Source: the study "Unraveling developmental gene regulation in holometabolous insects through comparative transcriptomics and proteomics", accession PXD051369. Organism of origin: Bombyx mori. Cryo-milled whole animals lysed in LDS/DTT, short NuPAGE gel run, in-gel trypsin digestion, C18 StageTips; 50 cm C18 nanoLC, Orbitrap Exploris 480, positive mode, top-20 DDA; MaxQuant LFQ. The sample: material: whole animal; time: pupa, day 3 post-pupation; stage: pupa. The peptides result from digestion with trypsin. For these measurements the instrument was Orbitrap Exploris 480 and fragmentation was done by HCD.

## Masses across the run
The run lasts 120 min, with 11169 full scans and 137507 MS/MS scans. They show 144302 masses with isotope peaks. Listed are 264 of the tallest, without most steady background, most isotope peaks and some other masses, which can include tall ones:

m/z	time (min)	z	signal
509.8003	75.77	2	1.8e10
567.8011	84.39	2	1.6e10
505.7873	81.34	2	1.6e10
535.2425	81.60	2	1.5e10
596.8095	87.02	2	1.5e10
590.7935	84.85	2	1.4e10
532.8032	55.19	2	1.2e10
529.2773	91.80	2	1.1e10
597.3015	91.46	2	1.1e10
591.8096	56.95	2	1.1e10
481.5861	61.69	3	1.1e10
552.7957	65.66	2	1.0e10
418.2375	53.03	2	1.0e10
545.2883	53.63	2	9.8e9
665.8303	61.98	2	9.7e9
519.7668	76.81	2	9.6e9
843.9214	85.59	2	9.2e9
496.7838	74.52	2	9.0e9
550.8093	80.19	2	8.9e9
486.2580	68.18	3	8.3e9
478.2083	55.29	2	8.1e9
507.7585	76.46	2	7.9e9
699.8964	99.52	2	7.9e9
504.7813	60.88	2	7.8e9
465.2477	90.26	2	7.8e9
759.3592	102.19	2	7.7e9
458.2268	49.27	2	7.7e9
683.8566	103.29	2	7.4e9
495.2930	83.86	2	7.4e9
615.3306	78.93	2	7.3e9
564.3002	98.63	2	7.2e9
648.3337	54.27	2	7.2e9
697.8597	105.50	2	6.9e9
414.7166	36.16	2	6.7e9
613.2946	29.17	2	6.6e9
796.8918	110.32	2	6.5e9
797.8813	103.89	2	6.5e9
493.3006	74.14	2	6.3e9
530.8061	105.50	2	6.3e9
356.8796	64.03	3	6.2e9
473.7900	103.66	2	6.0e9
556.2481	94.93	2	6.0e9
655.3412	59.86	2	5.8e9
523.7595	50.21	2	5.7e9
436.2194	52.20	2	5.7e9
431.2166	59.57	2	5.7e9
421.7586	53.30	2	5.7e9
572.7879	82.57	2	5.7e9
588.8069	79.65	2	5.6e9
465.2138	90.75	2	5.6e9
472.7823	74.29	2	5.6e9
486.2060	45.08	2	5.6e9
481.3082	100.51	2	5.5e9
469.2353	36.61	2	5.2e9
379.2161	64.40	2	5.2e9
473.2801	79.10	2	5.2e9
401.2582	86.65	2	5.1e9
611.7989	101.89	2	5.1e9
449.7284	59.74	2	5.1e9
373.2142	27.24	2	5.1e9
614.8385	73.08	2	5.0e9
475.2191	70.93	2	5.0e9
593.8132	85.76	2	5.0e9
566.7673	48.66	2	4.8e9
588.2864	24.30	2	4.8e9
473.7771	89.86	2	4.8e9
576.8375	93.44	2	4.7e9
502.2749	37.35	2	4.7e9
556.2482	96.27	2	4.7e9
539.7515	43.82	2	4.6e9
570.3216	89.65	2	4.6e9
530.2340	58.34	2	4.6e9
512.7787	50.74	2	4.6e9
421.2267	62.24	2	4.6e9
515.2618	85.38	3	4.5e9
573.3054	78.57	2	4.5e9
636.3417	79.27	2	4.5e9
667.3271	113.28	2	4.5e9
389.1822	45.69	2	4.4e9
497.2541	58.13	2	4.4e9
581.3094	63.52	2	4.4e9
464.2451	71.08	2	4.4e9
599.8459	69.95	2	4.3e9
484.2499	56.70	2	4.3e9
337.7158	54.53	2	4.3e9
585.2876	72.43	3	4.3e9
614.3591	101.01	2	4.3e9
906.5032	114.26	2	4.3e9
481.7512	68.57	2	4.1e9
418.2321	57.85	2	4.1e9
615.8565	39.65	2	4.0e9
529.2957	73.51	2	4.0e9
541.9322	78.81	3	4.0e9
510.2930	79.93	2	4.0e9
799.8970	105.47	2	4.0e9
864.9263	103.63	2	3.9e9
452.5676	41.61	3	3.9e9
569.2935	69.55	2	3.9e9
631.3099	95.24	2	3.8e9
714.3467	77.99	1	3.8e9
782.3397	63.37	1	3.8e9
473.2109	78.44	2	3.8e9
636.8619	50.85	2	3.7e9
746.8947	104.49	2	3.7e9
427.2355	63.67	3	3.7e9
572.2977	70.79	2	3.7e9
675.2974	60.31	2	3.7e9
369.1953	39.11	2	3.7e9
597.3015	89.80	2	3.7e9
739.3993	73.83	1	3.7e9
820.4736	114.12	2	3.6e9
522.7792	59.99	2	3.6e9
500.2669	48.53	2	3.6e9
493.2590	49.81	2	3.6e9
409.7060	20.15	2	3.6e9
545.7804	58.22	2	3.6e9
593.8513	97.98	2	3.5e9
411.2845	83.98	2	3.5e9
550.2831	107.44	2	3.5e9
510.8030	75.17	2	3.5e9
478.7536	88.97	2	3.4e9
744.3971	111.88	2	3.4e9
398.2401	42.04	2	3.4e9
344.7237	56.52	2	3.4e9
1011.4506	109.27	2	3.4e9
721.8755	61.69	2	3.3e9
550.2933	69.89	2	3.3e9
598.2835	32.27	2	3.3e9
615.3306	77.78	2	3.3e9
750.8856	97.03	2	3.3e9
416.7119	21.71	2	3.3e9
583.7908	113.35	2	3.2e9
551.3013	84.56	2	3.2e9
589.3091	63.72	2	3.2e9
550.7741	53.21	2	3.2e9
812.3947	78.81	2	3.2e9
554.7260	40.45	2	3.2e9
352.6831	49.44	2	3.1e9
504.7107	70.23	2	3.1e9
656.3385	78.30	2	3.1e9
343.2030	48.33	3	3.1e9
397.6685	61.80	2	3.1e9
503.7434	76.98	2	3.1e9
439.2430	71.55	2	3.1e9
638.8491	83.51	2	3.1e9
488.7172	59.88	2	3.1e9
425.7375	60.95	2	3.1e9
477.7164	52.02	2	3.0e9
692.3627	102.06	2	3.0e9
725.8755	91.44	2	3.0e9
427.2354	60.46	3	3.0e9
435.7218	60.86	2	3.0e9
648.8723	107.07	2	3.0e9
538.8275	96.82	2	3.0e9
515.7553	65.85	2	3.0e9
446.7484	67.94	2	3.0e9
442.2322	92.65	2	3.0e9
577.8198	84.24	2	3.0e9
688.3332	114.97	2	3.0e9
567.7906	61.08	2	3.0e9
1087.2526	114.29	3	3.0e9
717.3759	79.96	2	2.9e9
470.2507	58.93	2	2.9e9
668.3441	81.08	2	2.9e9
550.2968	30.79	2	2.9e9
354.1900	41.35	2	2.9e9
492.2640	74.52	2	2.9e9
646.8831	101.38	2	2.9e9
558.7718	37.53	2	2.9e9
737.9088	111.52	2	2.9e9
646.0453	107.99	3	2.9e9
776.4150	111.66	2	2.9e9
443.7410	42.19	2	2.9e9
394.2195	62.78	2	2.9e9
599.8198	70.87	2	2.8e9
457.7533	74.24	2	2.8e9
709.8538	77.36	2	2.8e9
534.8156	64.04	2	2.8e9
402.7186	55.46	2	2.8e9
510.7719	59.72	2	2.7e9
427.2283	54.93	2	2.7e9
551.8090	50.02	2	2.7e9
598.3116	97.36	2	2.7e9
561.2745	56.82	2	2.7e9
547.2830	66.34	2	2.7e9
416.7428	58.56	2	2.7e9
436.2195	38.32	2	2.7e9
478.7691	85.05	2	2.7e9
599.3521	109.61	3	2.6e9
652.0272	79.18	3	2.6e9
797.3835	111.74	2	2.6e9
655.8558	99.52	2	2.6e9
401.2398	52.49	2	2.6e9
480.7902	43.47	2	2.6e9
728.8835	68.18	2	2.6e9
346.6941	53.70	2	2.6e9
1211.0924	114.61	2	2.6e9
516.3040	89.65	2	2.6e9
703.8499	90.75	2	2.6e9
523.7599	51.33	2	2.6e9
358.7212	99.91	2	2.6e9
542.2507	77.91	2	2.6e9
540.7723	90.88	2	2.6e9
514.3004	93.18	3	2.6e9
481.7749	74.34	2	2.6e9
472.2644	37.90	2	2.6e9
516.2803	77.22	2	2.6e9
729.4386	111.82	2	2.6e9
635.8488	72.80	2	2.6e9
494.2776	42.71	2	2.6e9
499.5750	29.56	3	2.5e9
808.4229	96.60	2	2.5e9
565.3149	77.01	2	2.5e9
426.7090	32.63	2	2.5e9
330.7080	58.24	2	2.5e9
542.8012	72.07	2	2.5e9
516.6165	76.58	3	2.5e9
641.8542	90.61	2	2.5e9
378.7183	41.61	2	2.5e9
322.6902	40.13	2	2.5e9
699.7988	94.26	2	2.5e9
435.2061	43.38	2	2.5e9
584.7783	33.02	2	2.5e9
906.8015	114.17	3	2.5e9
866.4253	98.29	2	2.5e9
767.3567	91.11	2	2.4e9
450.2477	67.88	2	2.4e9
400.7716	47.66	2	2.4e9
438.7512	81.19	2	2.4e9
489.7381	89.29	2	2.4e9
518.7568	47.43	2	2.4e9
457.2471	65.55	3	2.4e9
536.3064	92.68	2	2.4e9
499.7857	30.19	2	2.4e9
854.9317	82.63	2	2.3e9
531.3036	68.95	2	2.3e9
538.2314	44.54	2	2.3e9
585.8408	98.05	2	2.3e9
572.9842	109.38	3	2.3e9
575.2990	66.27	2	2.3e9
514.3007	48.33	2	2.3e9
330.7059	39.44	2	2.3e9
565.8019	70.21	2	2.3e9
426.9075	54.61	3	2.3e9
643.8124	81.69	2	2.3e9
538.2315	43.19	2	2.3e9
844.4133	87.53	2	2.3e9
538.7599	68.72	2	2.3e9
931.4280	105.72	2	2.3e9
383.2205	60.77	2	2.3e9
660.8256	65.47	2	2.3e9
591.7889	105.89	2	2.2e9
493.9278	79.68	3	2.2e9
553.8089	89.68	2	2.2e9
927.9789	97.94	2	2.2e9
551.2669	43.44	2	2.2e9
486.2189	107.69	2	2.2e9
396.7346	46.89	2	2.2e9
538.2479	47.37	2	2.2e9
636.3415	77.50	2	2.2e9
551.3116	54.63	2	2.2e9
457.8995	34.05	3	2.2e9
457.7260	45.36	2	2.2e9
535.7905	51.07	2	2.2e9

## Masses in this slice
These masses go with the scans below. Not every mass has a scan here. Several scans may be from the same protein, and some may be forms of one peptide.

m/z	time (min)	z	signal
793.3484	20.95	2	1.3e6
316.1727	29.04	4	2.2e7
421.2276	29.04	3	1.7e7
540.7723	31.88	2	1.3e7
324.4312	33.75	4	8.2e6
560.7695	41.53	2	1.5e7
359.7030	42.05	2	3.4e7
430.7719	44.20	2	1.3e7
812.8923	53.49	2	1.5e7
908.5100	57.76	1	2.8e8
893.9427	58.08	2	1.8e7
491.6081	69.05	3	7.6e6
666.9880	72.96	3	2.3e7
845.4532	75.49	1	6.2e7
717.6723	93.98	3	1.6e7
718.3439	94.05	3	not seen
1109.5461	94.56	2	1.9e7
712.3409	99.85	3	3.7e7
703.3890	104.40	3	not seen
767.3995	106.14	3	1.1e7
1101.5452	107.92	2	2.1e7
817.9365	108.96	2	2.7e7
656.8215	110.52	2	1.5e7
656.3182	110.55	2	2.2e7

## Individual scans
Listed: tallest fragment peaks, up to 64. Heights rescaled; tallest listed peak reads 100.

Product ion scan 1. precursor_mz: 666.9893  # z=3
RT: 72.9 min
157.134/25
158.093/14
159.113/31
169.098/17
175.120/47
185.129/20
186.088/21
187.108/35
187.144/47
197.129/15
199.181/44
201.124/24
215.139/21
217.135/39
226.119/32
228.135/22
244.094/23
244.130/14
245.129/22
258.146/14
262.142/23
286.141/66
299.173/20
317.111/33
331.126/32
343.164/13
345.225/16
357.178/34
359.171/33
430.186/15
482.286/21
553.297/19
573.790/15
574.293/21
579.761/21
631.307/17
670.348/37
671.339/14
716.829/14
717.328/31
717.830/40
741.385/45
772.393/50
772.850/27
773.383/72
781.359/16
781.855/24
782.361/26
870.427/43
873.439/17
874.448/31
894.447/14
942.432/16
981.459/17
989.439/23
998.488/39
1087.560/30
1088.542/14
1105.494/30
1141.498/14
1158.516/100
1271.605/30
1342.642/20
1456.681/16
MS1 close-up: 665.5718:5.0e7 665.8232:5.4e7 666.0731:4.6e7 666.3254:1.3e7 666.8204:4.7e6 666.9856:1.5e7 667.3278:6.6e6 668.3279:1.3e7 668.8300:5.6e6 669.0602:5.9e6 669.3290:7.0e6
Annotated peaks: y1-NH3 (158.093) | a2 (159.113) | b2-H2O (169.098) | y1 (175.120) | b2 (187.108) | b3-H2O (226.119) | int. GAD (244.094) | b3 (244.130) | int. INA (299.173) | int. SGAD (331.126) | int. DIN (343.164) | y3 (345.225) | int. GADI (357.178) | y4 (482.286) | y10^2 (579.761) | y6 (670.348) | y7 (741.385) | y8 (870.427) | y9-NH3 (981.459) | y9 (998.488) | y10-NH3 (1141.498) | y10 (1158.516) | y11 (1271.605) | y12 (1342.642) | y13 (1456.681)
Proposed peptide: VSGADINAIC[Carbamidomethyl]QEAGMHAVR
Certainty: 99%
Protein: 26S proteasome regulatory subunit 6B (732870, Q1HQC6)

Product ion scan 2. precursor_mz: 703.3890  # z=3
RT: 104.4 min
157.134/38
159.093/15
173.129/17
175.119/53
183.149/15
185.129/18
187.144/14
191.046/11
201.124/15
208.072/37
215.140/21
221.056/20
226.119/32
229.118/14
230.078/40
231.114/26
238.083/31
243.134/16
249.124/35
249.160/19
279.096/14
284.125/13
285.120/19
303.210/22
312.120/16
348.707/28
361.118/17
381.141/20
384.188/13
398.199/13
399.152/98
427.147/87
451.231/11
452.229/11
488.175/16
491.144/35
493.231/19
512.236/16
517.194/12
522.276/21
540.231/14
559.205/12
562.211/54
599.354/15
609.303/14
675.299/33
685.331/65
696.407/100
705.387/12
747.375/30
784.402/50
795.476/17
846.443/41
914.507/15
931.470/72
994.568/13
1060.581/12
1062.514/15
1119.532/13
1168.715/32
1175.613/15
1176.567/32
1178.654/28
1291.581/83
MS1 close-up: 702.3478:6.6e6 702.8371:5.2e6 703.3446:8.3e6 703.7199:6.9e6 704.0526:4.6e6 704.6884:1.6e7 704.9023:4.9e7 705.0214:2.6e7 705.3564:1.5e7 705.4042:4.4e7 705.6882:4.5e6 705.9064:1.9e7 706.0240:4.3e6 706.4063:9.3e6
Annotated peaks: a2 (173.129) | y1 (175.119) | b2 (201.124) | y6^2 (348.707) | b4 (493.231) | y5 (599.354) | y6 (696.407) | b6 (705.387) | y7 (795.476) | y10 (994.568) | y12 (1178.654)
Proposed peptide: LSYELVPQPSGAAVPPVLDR
Certainty: 90%
Protein: Integrin alpha-PS2 (A0A8R2QUN7)

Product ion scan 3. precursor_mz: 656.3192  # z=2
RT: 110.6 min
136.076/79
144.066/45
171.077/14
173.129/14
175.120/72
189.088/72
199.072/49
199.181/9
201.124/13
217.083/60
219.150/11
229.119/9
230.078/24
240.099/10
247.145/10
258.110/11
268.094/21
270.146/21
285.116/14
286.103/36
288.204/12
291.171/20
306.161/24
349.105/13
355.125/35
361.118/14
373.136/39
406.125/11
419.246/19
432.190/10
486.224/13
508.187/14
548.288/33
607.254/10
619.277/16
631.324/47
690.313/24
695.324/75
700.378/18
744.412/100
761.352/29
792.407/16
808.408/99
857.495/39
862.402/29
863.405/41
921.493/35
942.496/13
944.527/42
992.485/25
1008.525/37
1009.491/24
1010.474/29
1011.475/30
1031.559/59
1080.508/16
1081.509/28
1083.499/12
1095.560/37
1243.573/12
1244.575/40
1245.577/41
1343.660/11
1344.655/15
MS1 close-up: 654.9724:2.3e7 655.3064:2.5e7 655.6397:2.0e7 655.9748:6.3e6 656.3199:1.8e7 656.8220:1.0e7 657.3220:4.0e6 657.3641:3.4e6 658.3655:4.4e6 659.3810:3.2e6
Annotated peaks: y1 (175.120) | a2 (189.088) | b2-H2O (199.072) | b2 (217.083) | b3-H2O (286.103) | y2 (306.161) | b4-H2O (373.136) | y3 (419.246) | b5-H2O (486.224) | y4 (548.288) | y5-CH4SO (631.324) | y5 (695.324) | y6-CH4SO (744.412) | y6 (808.408) | y7-CH4SO (857.495) | y7 (921.493) | y8-CH4SO (944.527) | y8 (1008.525) | y9-CH4SO (1031.559) | y9 (1095.560)
Proposed peptide: DTSSLLM[Oxidation]ELMR
Certainty: 99%
Protein: t-SNARE coiled-coil homology domain-containing protein (A0A8R2AJB6)

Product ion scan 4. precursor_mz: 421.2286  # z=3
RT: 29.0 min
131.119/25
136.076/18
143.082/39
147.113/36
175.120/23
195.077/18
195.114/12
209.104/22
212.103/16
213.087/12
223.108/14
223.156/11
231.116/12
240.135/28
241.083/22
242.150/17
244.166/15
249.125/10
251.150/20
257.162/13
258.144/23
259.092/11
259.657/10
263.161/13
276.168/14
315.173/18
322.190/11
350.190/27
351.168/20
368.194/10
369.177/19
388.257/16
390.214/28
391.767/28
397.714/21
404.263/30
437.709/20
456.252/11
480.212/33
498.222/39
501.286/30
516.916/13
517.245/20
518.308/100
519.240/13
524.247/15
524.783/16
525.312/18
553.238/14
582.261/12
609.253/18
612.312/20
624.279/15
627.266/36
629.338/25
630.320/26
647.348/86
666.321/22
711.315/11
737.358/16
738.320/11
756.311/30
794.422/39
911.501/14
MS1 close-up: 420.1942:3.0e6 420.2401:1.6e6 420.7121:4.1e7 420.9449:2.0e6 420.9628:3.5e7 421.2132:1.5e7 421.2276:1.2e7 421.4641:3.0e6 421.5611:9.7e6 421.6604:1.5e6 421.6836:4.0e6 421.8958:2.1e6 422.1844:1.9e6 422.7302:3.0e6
Annotated peaks: b2 (143.082) | y1 (147.113) | y2-H2O (257.162) | y2-NH3 (258.144) | y4^2 (263.161) | y9^3 (350.190) | y3 (388.257) | b9^2 (437.709) | y8^2 (456.252) | y9^2 (524.783) | y4 (525.312) | b6 (553.238) | b7 (624.279) | b8 (737.358) | y8 (911.501)
Proposed peptide: AAAHSDALHIQK
Certainty: 99%
Protein: Integrin alpha-PS2 (A0A8R2QUN7)
Likely co-fragmented peptide: IQEKEEEFENTRK, charge 4, m/z 420.71; its peaks: b2 (242.150) | y3 (404.263) | y4 (518.308) | y5 (647.348) | y6 (794.422)

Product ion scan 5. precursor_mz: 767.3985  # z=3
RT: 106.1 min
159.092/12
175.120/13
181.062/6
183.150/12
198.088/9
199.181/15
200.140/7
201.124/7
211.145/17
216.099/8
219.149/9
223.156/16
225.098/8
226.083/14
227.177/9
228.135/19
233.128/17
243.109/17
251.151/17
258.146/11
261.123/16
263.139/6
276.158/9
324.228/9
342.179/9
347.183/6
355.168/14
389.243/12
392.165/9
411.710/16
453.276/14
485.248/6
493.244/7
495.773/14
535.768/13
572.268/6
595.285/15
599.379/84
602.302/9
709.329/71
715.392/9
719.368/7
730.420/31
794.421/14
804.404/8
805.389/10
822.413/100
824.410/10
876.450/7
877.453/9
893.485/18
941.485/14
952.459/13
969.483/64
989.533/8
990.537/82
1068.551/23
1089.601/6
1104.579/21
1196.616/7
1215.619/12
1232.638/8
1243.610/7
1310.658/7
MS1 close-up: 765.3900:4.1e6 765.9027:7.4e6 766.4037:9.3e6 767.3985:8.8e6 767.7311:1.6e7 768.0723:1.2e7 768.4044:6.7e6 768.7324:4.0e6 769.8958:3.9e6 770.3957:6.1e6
Annotated peaks: int. PL-CO (183.150) | int. NT-H2O (198.088) | int. LL-CO (199.181) | int. IN-CO (200.140) | int. PL (211.145) | int. NT (216.099) | a2 (223.156) | int. LL (227.177) | int. IN (228.135) | int. PY-CO (233.128) | int. QN (243.109) | b2 (251.151) | y2-H2O (258.146) | int. PY (261.123) | y2 (276.158) | int. PLL (324.228) | int. VQN (342.179) | b3-H2O (347.183) | b6^2 (355.168) | y3 (389.243) | int. PYM (392.165) | b7^2 (411.710) | int. PLLE (453.276) | b8^2 (485.248) | y8^2 (495.773) | b5 (595.285) | y5 (599.379) | int. PYMPL (602.302) | b6 (709.329) | int. PYMPLL (715.392) | y6 (730.420) | a7 (794.421) | b7-H2O (804.404) | b7-NH3 (805.389) | b7 (822.413) | y7-NH3 (876.450) | y7 (893.485) | a8 (941.485) | b8-NH3 (952.459) | b8 (969.483) | y8 (990.537) | b9 (1068.551) | y9 (1104.579) | b10 (1196.616) | y10-NH3 (1215.619) | y10 (1232.638) | b11 (1310.658)
Proposed peptide: HINTENLFVQNPYMPLLEK
Certainty: 99%
Protein: Integrin alpha-PS2 (A0A8R2QUN7)

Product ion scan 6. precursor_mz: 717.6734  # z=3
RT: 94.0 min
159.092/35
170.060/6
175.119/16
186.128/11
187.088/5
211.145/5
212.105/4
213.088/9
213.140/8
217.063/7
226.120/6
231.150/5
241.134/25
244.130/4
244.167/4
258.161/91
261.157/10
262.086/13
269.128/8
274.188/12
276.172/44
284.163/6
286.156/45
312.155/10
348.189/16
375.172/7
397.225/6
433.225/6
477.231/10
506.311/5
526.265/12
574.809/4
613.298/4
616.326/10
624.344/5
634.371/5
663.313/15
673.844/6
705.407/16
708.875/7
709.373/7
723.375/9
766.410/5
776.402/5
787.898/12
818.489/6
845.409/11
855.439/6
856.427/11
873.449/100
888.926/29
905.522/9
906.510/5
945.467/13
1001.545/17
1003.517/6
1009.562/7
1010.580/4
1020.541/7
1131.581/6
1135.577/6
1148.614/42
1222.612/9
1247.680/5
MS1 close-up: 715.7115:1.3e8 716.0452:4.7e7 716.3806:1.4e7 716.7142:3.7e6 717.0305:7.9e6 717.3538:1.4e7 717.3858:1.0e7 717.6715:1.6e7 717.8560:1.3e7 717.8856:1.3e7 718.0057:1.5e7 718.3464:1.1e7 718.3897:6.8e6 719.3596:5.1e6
Annotated peaks: y1 (175.119) | b2 (262.086) | b3 (375.172) | y10^2 (616.326) | y11^2 (673.844) | y12^2 (723.375) | y13^2 (787.898) | y14^2 (845.409) | y15^2 (888.926) | y16^2 (945.467)
Proposed peptide: M[Oxidation]NLSDEVDLEEFVARPDR
Certainty: 90%
Protein: 26S proteasome regulatory subunit 6B (732870, Q1HQC6)

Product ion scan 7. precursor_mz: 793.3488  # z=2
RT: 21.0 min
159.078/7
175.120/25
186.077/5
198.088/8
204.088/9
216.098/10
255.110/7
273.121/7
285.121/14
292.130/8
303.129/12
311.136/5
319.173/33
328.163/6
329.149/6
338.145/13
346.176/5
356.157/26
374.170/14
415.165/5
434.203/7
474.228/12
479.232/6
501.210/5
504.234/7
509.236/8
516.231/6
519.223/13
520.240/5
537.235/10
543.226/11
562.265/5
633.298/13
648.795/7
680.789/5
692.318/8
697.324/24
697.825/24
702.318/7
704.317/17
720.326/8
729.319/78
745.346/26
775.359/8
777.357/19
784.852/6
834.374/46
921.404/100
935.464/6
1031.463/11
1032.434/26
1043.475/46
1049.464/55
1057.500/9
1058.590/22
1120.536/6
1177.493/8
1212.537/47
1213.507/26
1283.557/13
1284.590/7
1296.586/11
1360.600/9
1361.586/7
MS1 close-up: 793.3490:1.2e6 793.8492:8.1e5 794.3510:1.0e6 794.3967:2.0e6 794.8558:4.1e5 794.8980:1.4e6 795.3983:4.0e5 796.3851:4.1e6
Annotated peaks: b2 (159.078) | y1 (175.120) | b3-H2O (198.088) | b3 (216.098) | int. QSG-H2O (255.110) | int. QSG (273.121) | b4-H2O (285.121) | int. YQ (292.130) | b4 (303.129) | y3 (319.173) | a5 (346.176) | b5-H2O (356.157) | b5 (374.170) | y4 (434.203) | a6 (509.236) | y11-H2O^2 (516.231) | b6-H2O (519.223) | b6 (537.235) | y5 (562.265) | y6 (633.298) | y7-H2O (702.318) | y7 (720.326) | y8 (777.357) | p-NH3^2 (784.852) | y9 (834.374) | y10 (921.404) | y11-H2O (1031.463) | y11-NH3 (1032.434) | y11 (1049.464) | y12 (1212.537) | y13 (1283.557)
Proposed peptide: TGGSAYQSGGSAQDGSR
Certainty: 99%
Protein: Integrin alpha-PS2 (A0A8R2QUN7)

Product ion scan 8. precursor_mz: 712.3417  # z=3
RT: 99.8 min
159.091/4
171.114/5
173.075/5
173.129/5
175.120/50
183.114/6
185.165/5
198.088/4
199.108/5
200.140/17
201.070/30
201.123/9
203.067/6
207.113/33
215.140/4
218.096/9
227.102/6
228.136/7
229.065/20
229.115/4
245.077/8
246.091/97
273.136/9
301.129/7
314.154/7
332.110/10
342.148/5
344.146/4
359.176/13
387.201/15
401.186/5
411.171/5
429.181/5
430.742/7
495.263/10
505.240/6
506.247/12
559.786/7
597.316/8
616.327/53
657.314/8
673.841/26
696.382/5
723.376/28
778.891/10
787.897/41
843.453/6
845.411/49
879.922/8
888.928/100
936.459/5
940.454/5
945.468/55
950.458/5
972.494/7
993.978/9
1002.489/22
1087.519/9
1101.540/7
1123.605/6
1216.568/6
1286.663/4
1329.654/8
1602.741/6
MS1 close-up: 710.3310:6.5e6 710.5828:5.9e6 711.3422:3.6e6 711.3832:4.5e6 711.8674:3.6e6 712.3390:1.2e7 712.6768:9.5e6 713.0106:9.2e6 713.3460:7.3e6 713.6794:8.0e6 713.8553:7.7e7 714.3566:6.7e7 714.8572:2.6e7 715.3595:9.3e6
Relative to scan 6, this peptide measures about 16.00 Da lighter. Shared peaks include scan 6's y1, y10^2, y11^2, y12^2, y13^2, y14^2, y15^2 and y16^2. Moved by the same mass: that scan's b2 to 246.091, b3 to 359.176.
Annotated peaks: int. VA (171.114) | int. LS-CO (173.129) | y1 (175.120) | int. LS-H2O (183.114) | int. NL-CO (200.140) | int. LS (201.123) | int. SD (203.067) | a2 (218.096) | int. NL (228.136) | b2-NH3 (229.065) | int. DE (245.077) | b2 (246.091) | int. SDE (332.110) | b3-NH3 (342.148) | int. DEV (344.146) | b3 (359.176) | y3 (387.201) | b4-NH3 (429.181) | y7^2 (430.742) | y8^2 (495.263) | y9^2 (559.786) | y5-NH3 (597.316) | y10^2 (616.327) | y11^2 (673.841) | y6-NH3 (696.382) | y12^2 (723.376) | y13-H2O^2 (778.891) | y13^2 (787.897) | y7-NH3 (843.453) | y14^2 (845.411) | y15-H2O^2 (879.922) | y15^2 (888.928) | y16-H2O^2 (936.459) | y16^2 (945.468) | y8-NH3 (972.494) | y17-NH3^2 (993.978) | y17^2 (1002.489) | y9-NH3 (1101.540) | y11-NH3 (1329.654)
Proposed peptide: MNLSDEVDLEEFVARPDR
Certainty: 99%
Protein: 26S proteasome regulatory subunit 6B (732870, Q1HQC6)

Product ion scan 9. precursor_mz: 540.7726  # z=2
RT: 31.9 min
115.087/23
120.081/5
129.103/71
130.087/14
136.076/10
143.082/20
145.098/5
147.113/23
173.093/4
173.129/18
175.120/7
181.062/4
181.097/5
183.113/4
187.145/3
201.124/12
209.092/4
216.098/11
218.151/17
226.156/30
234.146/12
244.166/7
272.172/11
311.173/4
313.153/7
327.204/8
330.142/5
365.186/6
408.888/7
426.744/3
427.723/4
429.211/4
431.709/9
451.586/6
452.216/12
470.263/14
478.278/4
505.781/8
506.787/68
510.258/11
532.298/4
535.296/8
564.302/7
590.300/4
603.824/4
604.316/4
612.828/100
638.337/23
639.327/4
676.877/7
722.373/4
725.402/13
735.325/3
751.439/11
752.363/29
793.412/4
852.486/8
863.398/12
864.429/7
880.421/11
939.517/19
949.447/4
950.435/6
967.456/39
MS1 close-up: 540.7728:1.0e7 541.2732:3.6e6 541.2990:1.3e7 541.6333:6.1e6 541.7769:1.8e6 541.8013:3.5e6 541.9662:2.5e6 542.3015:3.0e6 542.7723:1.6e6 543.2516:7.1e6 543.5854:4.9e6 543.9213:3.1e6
Annotated peaks: y1-H2O (129.103) | y1-NH3 (130.087) | y1 (147.113) | a2 (173.129) | b2-H2O (183.113) | b2 (201.124) | y2 (234.146) | b3-H2O (311.173) | int. SQN (330.142) | y3 (365.186) | int. SQNV (429.211) | y8-H2O^2 (431.709) | y4 (452.216) | y7 (752.363) | y8-NH3 (863.398) | y8 (880.421) | y9-H2O (949.447) | y9-NH3 (950.435) | y9 (967.456)
Proposed peptide: ISQNVSSMSK
Certainty: 99%
Protein: t-SNARE coiled-coil homology domain-containing protein (A0A8R2AJB6)

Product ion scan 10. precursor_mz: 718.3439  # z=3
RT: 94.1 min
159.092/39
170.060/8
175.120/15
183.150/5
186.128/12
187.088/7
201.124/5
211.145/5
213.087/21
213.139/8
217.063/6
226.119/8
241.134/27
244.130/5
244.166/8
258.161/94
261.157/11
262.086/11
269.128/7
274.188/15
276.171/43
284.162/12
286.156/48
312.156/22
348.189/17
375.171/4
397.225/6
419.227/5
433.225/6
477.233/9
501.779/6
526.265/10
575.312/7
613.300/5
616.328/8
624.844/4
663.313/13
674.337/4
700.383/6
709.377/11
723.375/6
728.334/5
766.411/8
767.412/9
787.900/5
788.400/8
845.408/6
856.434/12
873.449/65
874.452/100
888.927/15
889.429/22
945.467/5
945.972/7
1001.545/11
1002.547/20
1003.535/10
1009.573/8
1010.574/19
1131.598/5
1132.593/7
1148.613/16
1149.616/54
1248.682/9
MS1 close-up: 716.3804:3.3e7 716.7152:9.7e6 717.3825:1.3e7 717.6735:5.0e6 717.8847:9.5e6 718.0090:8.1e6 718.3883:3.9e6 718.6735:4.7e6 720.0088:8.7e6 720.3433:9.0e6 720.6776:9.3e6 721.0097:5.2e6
Annotated peaks: y1 (175.120) | b2 (262.086) | b3 (375.171) | y10^2 (616.328) | y12^2 (723.375) | y13^2 (787.900) | y13^2 M+1 (788.400) | y14^2 (845.408) | y15^2 (888.927) | y15^2 M+1 (889.429) | y16^2 (945.467) | y16^2 M+1 (945.972)
Proposed peptide: M[Oxidation]NLSDEVDLEEFVARPDR picked at isotope +2
Certainty: 90%
Protein: 26S proteasome regulatory subunit 6B (732870, Q1HQC6)

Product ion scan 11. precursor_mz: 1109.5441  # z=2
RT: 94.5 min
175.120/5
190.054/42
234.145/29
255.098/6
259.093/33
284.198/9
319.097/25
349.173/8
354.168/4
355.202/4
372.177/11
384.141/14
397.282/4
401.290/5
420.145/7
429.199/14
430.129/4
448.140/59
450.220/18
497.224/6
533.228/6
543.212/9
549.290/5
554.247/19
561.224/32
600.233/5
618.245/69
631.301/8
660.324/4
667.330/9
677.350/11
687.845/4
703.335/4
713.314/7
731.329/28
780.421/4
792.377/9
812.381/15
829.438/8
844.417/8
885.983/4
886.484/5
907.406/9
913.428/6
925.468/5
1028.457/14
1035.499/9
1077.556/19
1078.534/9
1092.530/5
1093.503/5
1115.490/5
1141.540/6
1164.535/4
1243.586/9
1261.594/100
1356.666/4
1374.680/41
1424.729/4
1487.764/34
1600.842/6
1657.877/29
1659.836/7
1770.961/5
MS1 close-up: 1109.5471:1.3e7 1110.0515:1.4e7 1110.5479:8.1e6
Annotated peaks: b1 (190.054) | y2 (234.145) | b2-CH4SO (255.098) | int. EE (259.093) | int. IGI (284.198) | b2 (319.097) | y3 (349.173) | int. EEI-H2O (354.168) | int. EEI (372.177) | b3-CH4SO (384.141) | int. IGII (397.282) | a3 (420.145) | int. EEIG (429.199) | b3-H2O (430.129) | b3 (448.140) | y4 (450.220) | b4-CH4SO (497.224) | a4 (533.228) | b4-H2O (543.212) | y5 (549.290) | b5-CH4SO (554.247) | b4 (561.224) | b5-H2O (600.233) | b5 (618.245) | y11^2 (631.301) | y6-NH3 (660.324) | b6-CH4SO (667.330) | y6 (677.350) | y12^2 (687.845) | a6 (703.335) | b6-H2O (713.314) | b6 (731.329) | b7-CH4SO (780.421) | y7 (792.377) | y15^2 (829.438) | b7 (844.417) | y16^2 (885.983) | y16^2 M+1 (886.484) | y8 (907.406) | y9 (1035.499) | y10 (1164.535) | y11-H2O (1243.586) | y11 (1261.594) | y12-H2O (1356.666) | y12 (1374.680) | y13 (1487.764) | y14 (1600.842) | y15 (1657.877) | y16 (1770.961)
Proposed peptide: [Acetyl]-M[Oxidation]EEIGIILPEKDDQVTDSK
Certainty: 99%
Protein: 26S proteasome regulatory subunit 6B (732870, Q1HQC6)

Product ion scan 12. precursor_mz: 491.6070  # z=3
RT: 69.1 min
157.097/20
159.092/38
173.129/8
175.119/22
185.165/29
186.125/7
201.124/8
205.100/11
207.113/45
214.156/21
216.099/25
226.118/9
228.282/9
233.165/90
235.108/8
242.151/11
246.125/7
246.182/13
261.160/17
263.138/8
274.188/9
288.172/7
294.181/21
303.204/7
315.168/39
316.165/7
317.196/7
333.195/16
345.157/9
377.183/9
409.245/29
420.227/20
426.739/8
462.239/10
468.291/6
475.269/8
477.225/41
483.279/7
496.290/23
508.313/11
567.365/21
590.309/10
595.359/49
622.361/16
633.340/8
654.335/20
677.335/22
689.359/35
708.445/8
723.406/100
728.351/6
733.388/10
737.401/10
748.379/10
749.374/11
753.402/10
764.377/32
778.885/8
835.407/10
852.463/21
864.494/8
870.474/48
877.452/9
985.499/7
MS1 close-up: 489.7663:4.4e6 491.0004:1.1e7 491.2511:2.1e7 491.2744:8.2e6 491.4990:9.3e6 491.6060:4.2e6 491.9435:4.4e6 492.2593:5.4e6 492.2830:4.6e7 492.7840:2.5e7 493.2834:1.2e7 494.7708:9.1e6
Annotated peaks: y1 (175.119) | y3 (317.196) | a4 (468.291) | y4 (477.225) | b4 (496.290) | a5 (567.365) | y5 (590.309) | b5 (595.359) | y6 (677.335) | b6 (708.445) | y7 (764.377) | b8-H2O (864.494) | y8 (877.452)
Proposed peptide: ERPIVLSSLC[Carbamidomethyl]AAR picked at isotope +1
Certainty: 99%
Protein: Integrin alpha-PS2 (A0A8R2QUN7)

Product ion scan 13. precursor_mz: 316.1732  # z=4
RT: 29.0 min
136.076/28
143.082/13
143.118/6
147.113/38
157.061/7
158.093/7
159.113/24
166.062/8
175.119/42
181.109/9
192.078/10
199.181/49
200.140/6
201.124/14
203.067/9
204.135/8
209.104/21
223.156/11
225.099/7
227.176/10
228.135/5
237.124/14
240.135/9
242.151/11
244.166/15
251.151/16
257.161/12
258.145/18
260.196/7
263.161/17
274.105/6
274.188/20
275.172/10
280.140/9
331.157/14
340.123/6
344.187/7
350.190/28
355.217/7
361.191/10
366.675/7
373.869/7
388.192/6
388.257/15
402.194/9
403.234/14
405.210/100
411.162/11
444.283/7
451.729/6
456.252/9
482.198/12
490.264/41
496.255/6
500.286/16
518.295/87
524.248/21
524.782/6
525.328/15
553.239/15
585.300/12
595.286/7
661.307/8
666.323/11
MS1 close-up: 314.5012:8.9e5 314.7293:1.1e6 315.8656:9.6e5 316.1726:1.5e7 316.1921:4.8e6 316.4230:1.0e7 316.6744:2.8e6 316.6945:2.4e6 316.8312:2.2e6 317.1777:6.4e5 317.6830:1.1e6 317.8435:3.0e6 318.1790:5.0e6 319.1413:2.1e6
Same neutral mass as scan 4, in a different charge state and at about the same time. The peaks in common include that scan's b2, b6, y1, y3, y4^2, y8^2, y9^2 and y9^3.
Annotated peaks: b2 (143.082) | y1 (147.113) | y2-H2O (257.161) | y2-NH3 (258.145) | y4^2 (263.161) | y2 (275.172) | y9^3 (350.190) | y10^3 (373.869) | y3 (388.257) | y8^2 (456.252) | y9^2 (524.782) | b6 (553.239)
Proposed peptide: AAAHSDALHIQK
Certainty: 99%
Protein: Integrin alpha-PS2 (A0A8R2QUN7)

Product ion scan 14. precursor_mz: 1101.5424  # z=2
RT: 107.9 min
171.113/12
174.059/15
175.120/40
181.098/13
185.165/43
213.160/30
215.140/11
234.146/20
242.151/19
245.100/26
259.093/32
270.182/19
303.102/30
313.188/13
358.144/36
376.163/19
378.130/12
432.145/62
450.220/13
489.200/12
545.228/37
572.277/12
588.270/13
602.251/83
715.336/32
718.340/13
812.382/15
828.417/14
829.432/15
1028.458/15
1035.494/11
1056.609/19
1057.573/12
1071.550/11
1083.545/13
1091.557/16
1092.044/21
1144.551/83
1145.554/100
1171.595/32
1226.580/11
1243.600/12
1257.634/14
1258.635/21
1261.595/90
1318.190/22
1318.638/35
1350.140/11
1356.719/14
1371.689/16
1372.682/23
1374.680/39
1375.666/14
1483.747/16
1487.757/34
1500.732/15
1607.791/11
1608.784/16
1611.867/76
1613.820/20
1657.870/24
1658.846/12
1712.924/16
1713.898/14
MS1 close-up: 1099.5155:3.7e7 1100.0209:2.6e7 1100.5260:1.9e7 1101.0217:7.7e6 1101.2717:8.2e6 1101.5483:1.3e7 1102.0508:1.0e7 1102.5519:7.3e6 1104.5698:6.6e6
Relative to scan 11, this peptide measures about 16.00 Da lighter. Recurring here: scan 11's y2, y4, y9, y11, y12, y13, y15 and y15^2. Shifted by that mass: that scan's b2 to 303.102, b3 to 432.145, b4 to 545.228, b5 to 602.251, b6 to 715.336.
Annotated peaks: b1 (174.059) | y2 (234.146) | b2 (303.102) | b3 (432.145) | y4 (450.220) | b4 (545.228) | b5 (602.251) | b6 (715.336) | b7 (828.417) | y15^2 (829.432) | y9 (1035.494) | y11 (1261.595) | y12 (1374.680) | y13 (1487.757) | y15 (1657.870)
Proposed peptide: [Acetyl]-MEEIGIILPEKDDQVTDSK
Certainty: 99%
Protein: 26S proteasome regulatory subunit 6B (732870, Q1HQC6)
Likely co-fragmented peptide: VIMDELQNLPTLDDEALDR, charge 2, m/z 1100.56; its peaks: y1 (175.120) | b2 (213.160) | b5 (588.270) | y6 (718.340) | y10 (1144.551) | y11 (1257.634)

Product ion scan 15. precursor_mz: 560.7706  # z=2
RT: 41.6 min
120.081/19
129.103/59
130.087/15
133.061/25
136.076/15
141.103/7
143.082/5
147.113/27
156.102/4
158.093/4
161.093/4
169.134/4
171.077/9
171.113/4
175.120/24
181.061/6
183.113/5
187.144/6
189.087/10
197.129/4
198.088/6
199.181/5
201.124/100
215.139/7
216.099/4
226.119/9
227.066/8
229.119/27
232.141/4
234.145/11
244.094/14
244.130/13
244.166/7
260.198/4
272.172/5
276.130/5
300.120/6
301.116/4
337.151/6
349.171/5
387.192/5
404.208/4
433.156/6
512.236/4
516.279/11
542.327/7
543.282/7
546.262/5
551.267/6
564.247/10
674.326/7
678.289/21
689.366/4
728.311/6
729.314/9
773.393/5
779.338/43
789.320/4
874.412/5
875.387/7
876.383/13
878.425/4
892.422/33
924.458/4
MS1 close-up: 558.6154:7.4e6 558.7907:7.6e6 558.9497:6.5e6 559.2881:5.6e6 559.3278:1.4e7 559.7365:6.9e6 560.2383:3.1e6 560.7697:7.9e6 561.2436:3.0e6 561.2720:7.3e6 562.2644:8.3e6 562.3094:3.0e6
Annotated peaks: y1-H2O (129.103) | y1-NH3 (130.087) | y1 (147.113) | int. LT-CO (187.144) | int. LT-H2O (197.129) | int. TN-H2O (198.088) | a2 (201.124) | int. LT (215.139) | int. TN (216.099) | b2 (229.119) | y3-NH3 (387.192) | y4 (564.247) | y5 (678.289) | y6 (779.338) | y7-H2O (874.412) | y7-NH3 (875.387) | y7 (892.422)
Proposed peptide: DILTNC[Carbamidomethyl]QEK
Certainty: 99%
Protein: Integrin alpha-PS2 (A0A8R2QUN7)

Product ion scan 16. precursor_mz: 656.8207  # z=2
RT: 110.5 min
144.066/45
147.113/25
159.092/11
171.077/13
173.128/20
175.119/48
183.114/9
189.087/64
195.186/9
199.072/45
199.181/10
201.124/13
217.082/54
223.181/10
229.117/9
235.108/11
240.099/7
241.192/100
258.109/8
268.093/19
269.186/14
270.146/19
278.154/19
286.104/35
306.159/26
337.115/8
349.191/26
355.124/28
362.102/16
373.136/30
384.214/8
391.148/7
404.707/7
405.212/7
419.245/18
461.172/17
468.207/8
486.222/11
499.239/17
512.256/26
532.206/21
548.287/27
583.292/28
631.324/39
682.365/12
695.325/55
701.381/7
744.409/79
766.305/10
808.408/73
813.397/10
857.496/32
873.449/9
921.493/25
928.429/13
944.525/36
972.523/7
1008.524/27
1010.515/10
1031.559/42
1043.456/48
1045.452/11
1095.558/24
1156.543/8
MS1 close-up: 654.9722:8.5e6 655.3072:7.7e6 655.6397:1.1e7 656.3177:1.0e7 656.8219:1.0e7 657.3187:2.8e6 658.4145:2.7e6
Annotated peaks: y1 (175.119) | a2 (189.087) | b2-H2O (199.072) | b2 (217.082) | b3-H2O (286.104) | y2 (306.159) | b4-H2O (373.136) | b4 (391.148) | y6^2 (404.707) | y6^2 M+1 (405.212) | y3 (419.245) | b5-H2O (486.222) | y4 (548.287) | y5-CH4SO (631.324) | y5 (695.325) | y6-CH4SO (744.409) | y6 (808.408) | y7-CH4SO (857.496) | y7 (921.493) | y8-CH4SO (944.525) | y8 (1008.524) | y9-CH4SO (1031.559) | y9 (1095.558)
Proposed peptide: DTSSLLM[Oxidation]ELMR picked at isotope +1
Certainty: 99%
Protein: t-SNARE coiled-coil homology domain-containing protein (A0A8R2AJB6)

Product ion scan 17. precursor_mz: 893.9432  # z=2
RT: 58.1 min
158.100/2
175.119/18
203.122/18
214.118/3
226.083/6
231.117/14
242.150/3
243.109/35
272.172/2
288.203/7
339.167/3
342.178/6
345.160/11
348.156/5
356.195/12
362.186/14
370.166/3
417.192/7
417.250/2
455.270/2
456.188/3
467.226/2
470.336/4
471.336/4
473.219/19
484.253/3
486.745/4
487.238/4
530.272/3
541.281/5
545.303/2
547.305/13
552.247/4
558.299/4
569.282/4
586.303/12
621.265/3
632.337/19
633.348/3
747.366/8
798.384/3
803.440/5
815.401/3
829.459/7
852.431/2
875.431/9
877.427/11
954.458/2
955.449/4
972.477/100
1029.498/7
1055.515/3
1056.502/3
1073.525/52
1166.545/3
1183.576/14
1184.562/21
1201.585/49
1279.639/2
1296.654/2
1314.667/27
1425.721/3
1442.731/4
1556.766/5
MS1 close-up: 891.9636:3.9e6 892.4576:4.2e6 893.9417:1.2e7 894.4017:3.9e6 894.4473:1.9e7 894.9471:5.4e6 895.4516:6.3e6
Annotated peaks: y1 (175.119) | a2 (203.122) | int. VN (214.118) | b2 (231.117) | int. QL (242.150) | int. NQ (243.109) | y2 (288.203) | int. VNQ (342.178) | b3 (345.160) | int. NQL (356.195) | y3 (417.250) | b4-NH3 (456.188) | b4 (473.219) | int. NQLQ (484.253) | y8^2 (486.745) | y4 (545.303) | b5-NH3 (569.282) | b5 (586.303) | y5 (632.337) | y6 (747.366) | b7-NH3 (798.384) | y7 (875.431) | y8-H2O (954.458) | y8-NH3 (955.449) | y8 (972.477) | y9-H2O (1055.515) | y9-NH3 (1056.502) | y9 (1073.525) | y10-H2O (1183.576) | y10-NH3 (1184.562) | y10 (1201.585) | y11-H2O (1296.654) | y11 (1314.667) | y12 (1442.731) | y13 (1556.766)
Proposed peptide: MVNQLQTPQDSQELR
Certainty: 99%
Protein: t-SNARE coiled-coil homology domain-containing protein (A0A8R2AJB6)

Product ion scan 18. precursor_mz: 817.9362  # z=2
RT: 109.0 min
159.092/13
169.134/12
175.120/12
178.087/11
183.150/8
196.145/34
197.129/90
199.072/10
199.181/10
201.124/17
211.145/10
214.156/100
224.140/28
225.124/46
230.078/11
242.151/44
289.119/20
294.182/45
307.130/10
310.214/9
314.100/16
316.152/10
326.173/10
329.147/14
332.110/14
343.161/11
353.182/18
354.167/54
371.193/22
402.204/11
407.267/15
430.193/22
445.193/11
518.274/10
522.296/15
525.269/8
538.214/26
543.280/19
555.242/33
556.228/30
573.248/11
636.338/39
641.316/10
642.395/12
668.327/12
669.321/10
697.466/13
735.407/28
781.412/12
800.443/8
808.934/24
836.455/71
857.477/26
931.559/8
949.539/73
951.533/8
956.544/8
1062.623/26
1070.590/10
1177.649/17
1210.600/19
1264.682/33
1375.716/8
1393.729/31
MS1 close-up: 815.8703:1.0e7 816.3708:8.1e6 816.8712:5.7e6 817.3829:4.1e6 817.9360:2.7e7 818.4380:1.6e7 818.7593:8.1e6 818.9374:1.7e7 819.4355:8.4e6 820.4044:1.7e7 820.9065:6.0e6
Annotated peaks: int. TV (201.124) | a2 (214.156) | b2-H2O (224.140) | b2-NH3 (225.124) | int. ND (230.078) | b2 (242.151) | y2 (294.182) | int. ESD-H2O (314.100) | int. SDI (316.152) | int. VND (329.147) | int. ESD (332.110) | int. NDI (343.161) | b3-H2O (353.182) | b3-NH3 (354.167) | b3 (371.193) | y3 (407.267) | int. TVND (430.193) | int. LESD (445.193) | y4 (522.296) | b5-H2O (555.242) | b5-NH3 (556.228) | y5 (636.338) | b6-H2O (668.327) | y6 (735.407) | b7-H2O (781.412) | p-H2O^2 (808.934) | y7 (836.455) | y8 (949.539) | y9 (1062.623) | y10 (1177.649) | b11-H2O (1210.600) | y11 (1264.682) | y12-H2O (1375.716) | y12 (1393.729)
Proposed peptide: QLESDILTVNDIFK
Certainty: 99%
Protein: t-SNARE coiled-coil homology domain-containing protein (A0A8R2AJB6)

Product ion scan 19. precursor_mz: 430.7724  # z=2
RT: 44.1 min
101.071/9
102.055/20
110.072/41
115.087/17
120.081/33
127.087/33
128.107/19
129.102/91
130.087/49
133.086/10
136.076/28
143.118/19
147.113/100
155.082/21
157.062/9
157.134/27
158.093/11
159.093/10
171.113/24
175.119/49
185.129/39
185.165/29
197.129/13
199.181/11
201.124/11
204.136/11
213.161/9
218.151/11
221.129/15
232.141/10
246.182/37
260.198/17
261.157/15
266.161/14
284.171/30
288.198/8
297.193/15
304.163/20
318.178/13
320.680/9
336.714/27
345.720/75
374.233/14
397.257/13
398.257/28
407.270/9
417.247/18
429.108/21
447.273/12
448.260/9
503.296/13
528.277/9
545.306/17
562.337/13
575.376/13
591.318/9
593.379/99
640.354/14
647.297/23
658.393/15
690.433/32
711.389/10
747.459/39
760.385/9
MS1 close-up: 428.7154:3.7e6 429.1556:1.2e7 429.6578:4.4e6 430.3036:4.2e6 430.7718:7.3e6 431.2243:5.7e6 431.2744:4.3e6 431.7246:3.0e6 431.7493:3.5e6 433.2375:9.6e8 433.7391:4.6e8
Annotated peaks: immonium H (110.072) | y1-H2O (129.102) | y1-NH3 (130.087) | a2 (143.118) | y1 (147.113) | b2 (171.113) | y2-H2O (266.161) | y2 (284.171) | y5^2 (297.193) | y6^2 (345.720) | y7^2 (374.233) | y3 (397.257) | int. PPVI (407.270) | int. PVIH (447.273) | y5 (593.379) | y6 (690.433) | y7 (747.459)
Proposed peptide: LGPPVIHK
Certainty: 99%
Protein: Integrin alpha-PS2 (A0A8R2QUN7)

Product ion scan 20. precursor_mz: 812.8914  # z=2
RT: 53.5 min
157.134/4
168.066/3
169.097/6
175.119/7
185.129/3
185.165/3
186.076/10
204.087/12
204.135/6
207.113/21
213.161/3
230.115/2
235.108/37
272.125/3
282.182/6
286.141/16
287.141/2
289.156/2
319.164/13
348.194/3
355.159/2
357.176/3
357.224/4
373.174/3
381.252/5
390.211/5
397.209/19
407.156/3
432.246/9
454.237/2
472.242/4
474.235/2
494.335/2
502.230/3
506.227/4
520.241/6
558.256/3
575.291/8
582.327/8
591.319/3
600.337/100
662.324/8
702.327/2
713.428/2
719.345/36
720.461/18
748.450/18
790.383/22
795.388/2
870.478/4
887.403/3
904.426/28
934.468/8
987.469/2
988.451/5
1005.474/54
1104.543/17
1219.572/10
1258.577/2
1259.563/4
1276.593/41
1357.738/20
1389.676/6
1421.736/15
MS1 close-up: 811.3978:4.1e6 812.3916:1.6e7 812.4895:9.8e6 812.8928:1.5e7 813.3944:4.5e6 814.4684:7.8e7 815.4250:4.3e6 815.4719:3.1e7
Annotated peaks: int. AI-CO (157.134) | y1 (175.119) | int. AI (185.129) | a2 (207.113) | b2 (235.108) | int. GDV (272.125) | int. IGD (286.141) | b3 (348.194) | int. AIGD (357.176) | int. GDVT (373.174) | y4 (390.211) | b5-H2O (502.230) | b5 (520.241) | y6 (575.291) | y7 (662.324) | y8 (719.345) | y9 (790.383) | y10-NH3 (887.403) | y10 (904.426) | y11-H2O (987.469) | y11-NH3 (988.451) | y11 (1005.474) | y12 (1104.543) | y13 (1219.572) | y14-H2O (1258.577) | y14-NH3 (1259.563) | y14 (1276.593) | y15 (1389.676)
Proposed peptide: YAIGDVTNAGSGQAGSR picked at isotope +1
Certainty: 99%
Protein: Integrin alpha-PS2 (A0A8R2QUN7)

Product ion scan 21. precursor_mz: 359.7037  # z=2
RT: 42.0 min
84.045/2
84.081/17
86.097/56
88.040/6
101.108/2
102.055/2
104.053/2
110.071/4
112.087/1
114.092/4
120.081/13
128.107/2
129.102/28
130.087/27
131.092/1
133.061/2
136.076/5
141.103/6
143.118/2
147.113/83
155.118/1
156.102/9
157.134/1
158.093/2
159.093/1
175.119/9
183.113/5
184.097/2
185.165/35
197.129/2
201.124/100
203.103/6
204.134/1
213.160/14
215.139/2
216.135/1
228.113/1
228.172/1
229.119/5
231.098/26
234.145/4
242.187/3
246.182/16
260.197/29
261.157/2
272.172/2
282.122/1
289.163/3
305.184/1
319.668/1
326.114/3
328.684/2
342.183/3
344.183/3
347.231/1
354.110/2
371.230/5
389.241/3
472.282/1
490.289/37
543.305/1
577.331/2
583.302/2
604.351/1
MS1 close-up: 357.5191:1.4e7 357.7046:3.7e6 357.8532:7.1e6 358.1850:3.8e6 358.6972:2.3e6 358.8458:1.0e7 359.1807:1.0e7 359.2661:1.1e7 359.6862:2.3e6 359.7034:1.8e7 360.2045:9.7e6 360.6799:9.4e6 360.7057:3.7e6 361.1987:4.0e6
Annotated peaks: -
Proposed peptide: none found

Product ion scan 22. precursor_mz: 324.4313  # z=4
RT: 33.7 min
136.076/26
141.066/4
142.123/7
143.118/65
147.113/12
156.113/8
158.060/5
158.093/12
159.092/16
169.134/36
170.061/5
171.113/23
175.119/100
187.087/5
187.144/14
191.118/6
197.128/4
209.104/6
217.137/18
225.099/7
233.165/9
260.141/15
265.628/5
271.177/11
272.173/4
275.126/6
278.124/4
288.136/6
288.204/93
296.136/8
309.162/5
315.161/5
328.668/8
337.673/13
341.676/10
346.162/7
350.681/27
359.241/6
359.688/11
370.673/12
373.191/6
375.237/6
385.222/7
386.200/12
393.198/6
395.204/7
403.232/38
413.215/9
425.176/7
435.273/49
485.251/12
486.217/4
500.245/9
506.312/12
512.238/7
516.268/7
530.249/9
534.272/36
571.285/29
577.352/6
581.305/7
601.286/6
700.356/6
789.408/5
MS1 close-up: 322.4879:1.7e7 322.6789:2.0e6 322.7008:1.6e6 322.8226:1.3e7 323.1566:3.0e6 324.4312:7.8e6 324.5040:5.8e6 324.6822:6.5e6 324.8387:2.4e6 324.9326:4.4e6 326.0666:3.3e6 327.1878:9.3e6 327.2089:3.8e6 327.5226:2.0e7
Annotated peaks: a2 (143.118) | y1-NH3 (158.093) | b2 (171.113) | y1 (175.119) | int. AH (209.104) | y2-NH3 (271.177) | int. HH (275.126) | y2 (288.204) | b6^2 (309.162) | int. AHH (346.162) | b7-H2O^2 (350.681) | b7^2 (359.688) | b8-H2O^2 (386.200) | b8^2 (395.204) | int. AAFI (403.232) | y3 (435.273) | y4 (506.312) | b5 (516.268) | y5 (577.352) | b7-H2O (700.356) | b8 (789.408)
Proposed peptide: AVAHHTTAAFIR
Certainty: 99%
Protein: 26S proteasome regulatory subunit 6B (732870, Q1HQC6)

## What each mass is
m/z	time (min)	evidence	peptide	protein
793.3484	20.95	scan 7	TGGSAYQSGGSAQDGSR	Integrin alpha-PS2 (A0A8R2QUN7)
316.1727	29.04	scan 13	AAAHSDALHIQK	Integrin alpha-PS2 (A0A8R2QUN7)
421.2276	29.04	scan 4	AAAHSDALHIQK	Integrin alpha-PS2 (A0A8R2QUN7)
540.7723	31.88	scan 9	ISQNVSSMSK	t-SNARE coiled-coil homology domain-containing protein (A0A8R2AJB6)
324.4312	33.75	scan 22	AVAHHTTAAFIR	26S proteasome regulatory subunit 6B (Q1HQC6)
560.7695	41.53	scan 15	DILTNC[Carbamidomethyl]QEK	Integrin alpha-PS2 (A0A8R2QUN7)
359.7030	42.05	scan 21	unknown	-
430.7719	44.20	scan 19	LGPPVIHK	Integrin alpha-PS2 (A0A8R2QUN7)
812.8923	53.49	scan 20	YAIGDVTNAGSGQAGSR picked at isotope +1	Integrin alpha-PS2 (A0A8R2QUN7)
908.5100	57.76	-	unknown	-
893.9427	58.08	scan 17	MVNQLQTPQDSQELR	t-SNARE coiled-coil homology domain-containing protein (A0A8R2AJB6)
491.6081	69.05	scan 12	ERPIVLSSLC[Carbamidomethyl]AAR picked at isotope +1	Integrin alpha-PS2 (A0A8R2QUN7)
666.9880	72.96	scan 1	VSGADINAIC[Carbamidomethyl]QEAGMHAVR	26S proteasome regulatory subunit 6B (Q1HQC6)
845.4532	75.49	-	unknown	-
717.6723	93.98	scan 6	M[Oxidation]NLSDEVDLEEFVARPDR	26S proteasome regulatory subunit 6B (Q1HQC6)
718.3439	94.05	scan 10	M[Oxidation]NLSDEVDLEEFVARPDR picked at isotope +2	26S proteasome regulatory subunit 6B (Q1HQC6)
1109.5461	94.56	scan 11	[Acetyl]-M[Oxidation]EEIGIILPEKDDQVTDSK	26S proteasome regulatory subunit 6B (Q1HQC6)
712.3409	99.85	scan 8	MNLSDEVDLEEFVARPDR	26S proteasome regulatory subunit 6B (Q1HQC6)
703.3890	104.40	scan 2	LSYELVPQPSGAAVPPVLDR	Integrin alpha-PS2 (A0A8R2QUN7)
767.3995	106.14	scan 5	HINTENLFVQNPYMPLLEK	Integrin alpha-PS2 (A0A8R2QUN7)
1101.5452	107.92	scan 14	[Acetyl]-MEEIGIILPEKDDQVTDSK	26S proteasome regulatory subunit 6B (Q1HQC6)
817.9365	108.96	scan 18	QLESDILTVNDIFK	t-SNARE coiled-coil homology domain-containing protein (A0A8R2AJB6)
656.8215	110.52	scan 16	DTSSLLM[Oxidation]ELMR picked at isotope +1	t-SNARE coiled-coil homology domain-containing protein (A0A8R2AJB6)
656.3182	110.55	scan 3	DTSSLLM[Oxidation]ELMR	t-SNARE coiled-coil homology domain-containing protein (A0A8R2AJB6)

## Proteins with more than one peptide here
- Scans 1, 6, 8, 10, 11, 14 and 22: 4 peptides of 26S proteasome regulatory subunit 6B (732870, Q1HQC6). These scans cover residues 1-19, 215-226 and 349-385 of its 415 residues.
- Scans 2, 4, 5, 7, 12, 13, 15, 19 and 20: 8 peptides of Integrin alpha-PS2 (A0A8R2QUN7). These scans cover residues 604-623, 626-637, 817-824, 874-892, 1244-1260, 1297-1313, 1364-1372 and 1410-1422 of its 1508 residues.
- Scans 3, 9, 16, 17 and 18: 4 peptides of t-SNARE coiled-coil homology domain-containing protein (A0A8R2AJB6). These scans cover residues 32-56, 72-82 and 180-193 of its 262 residues.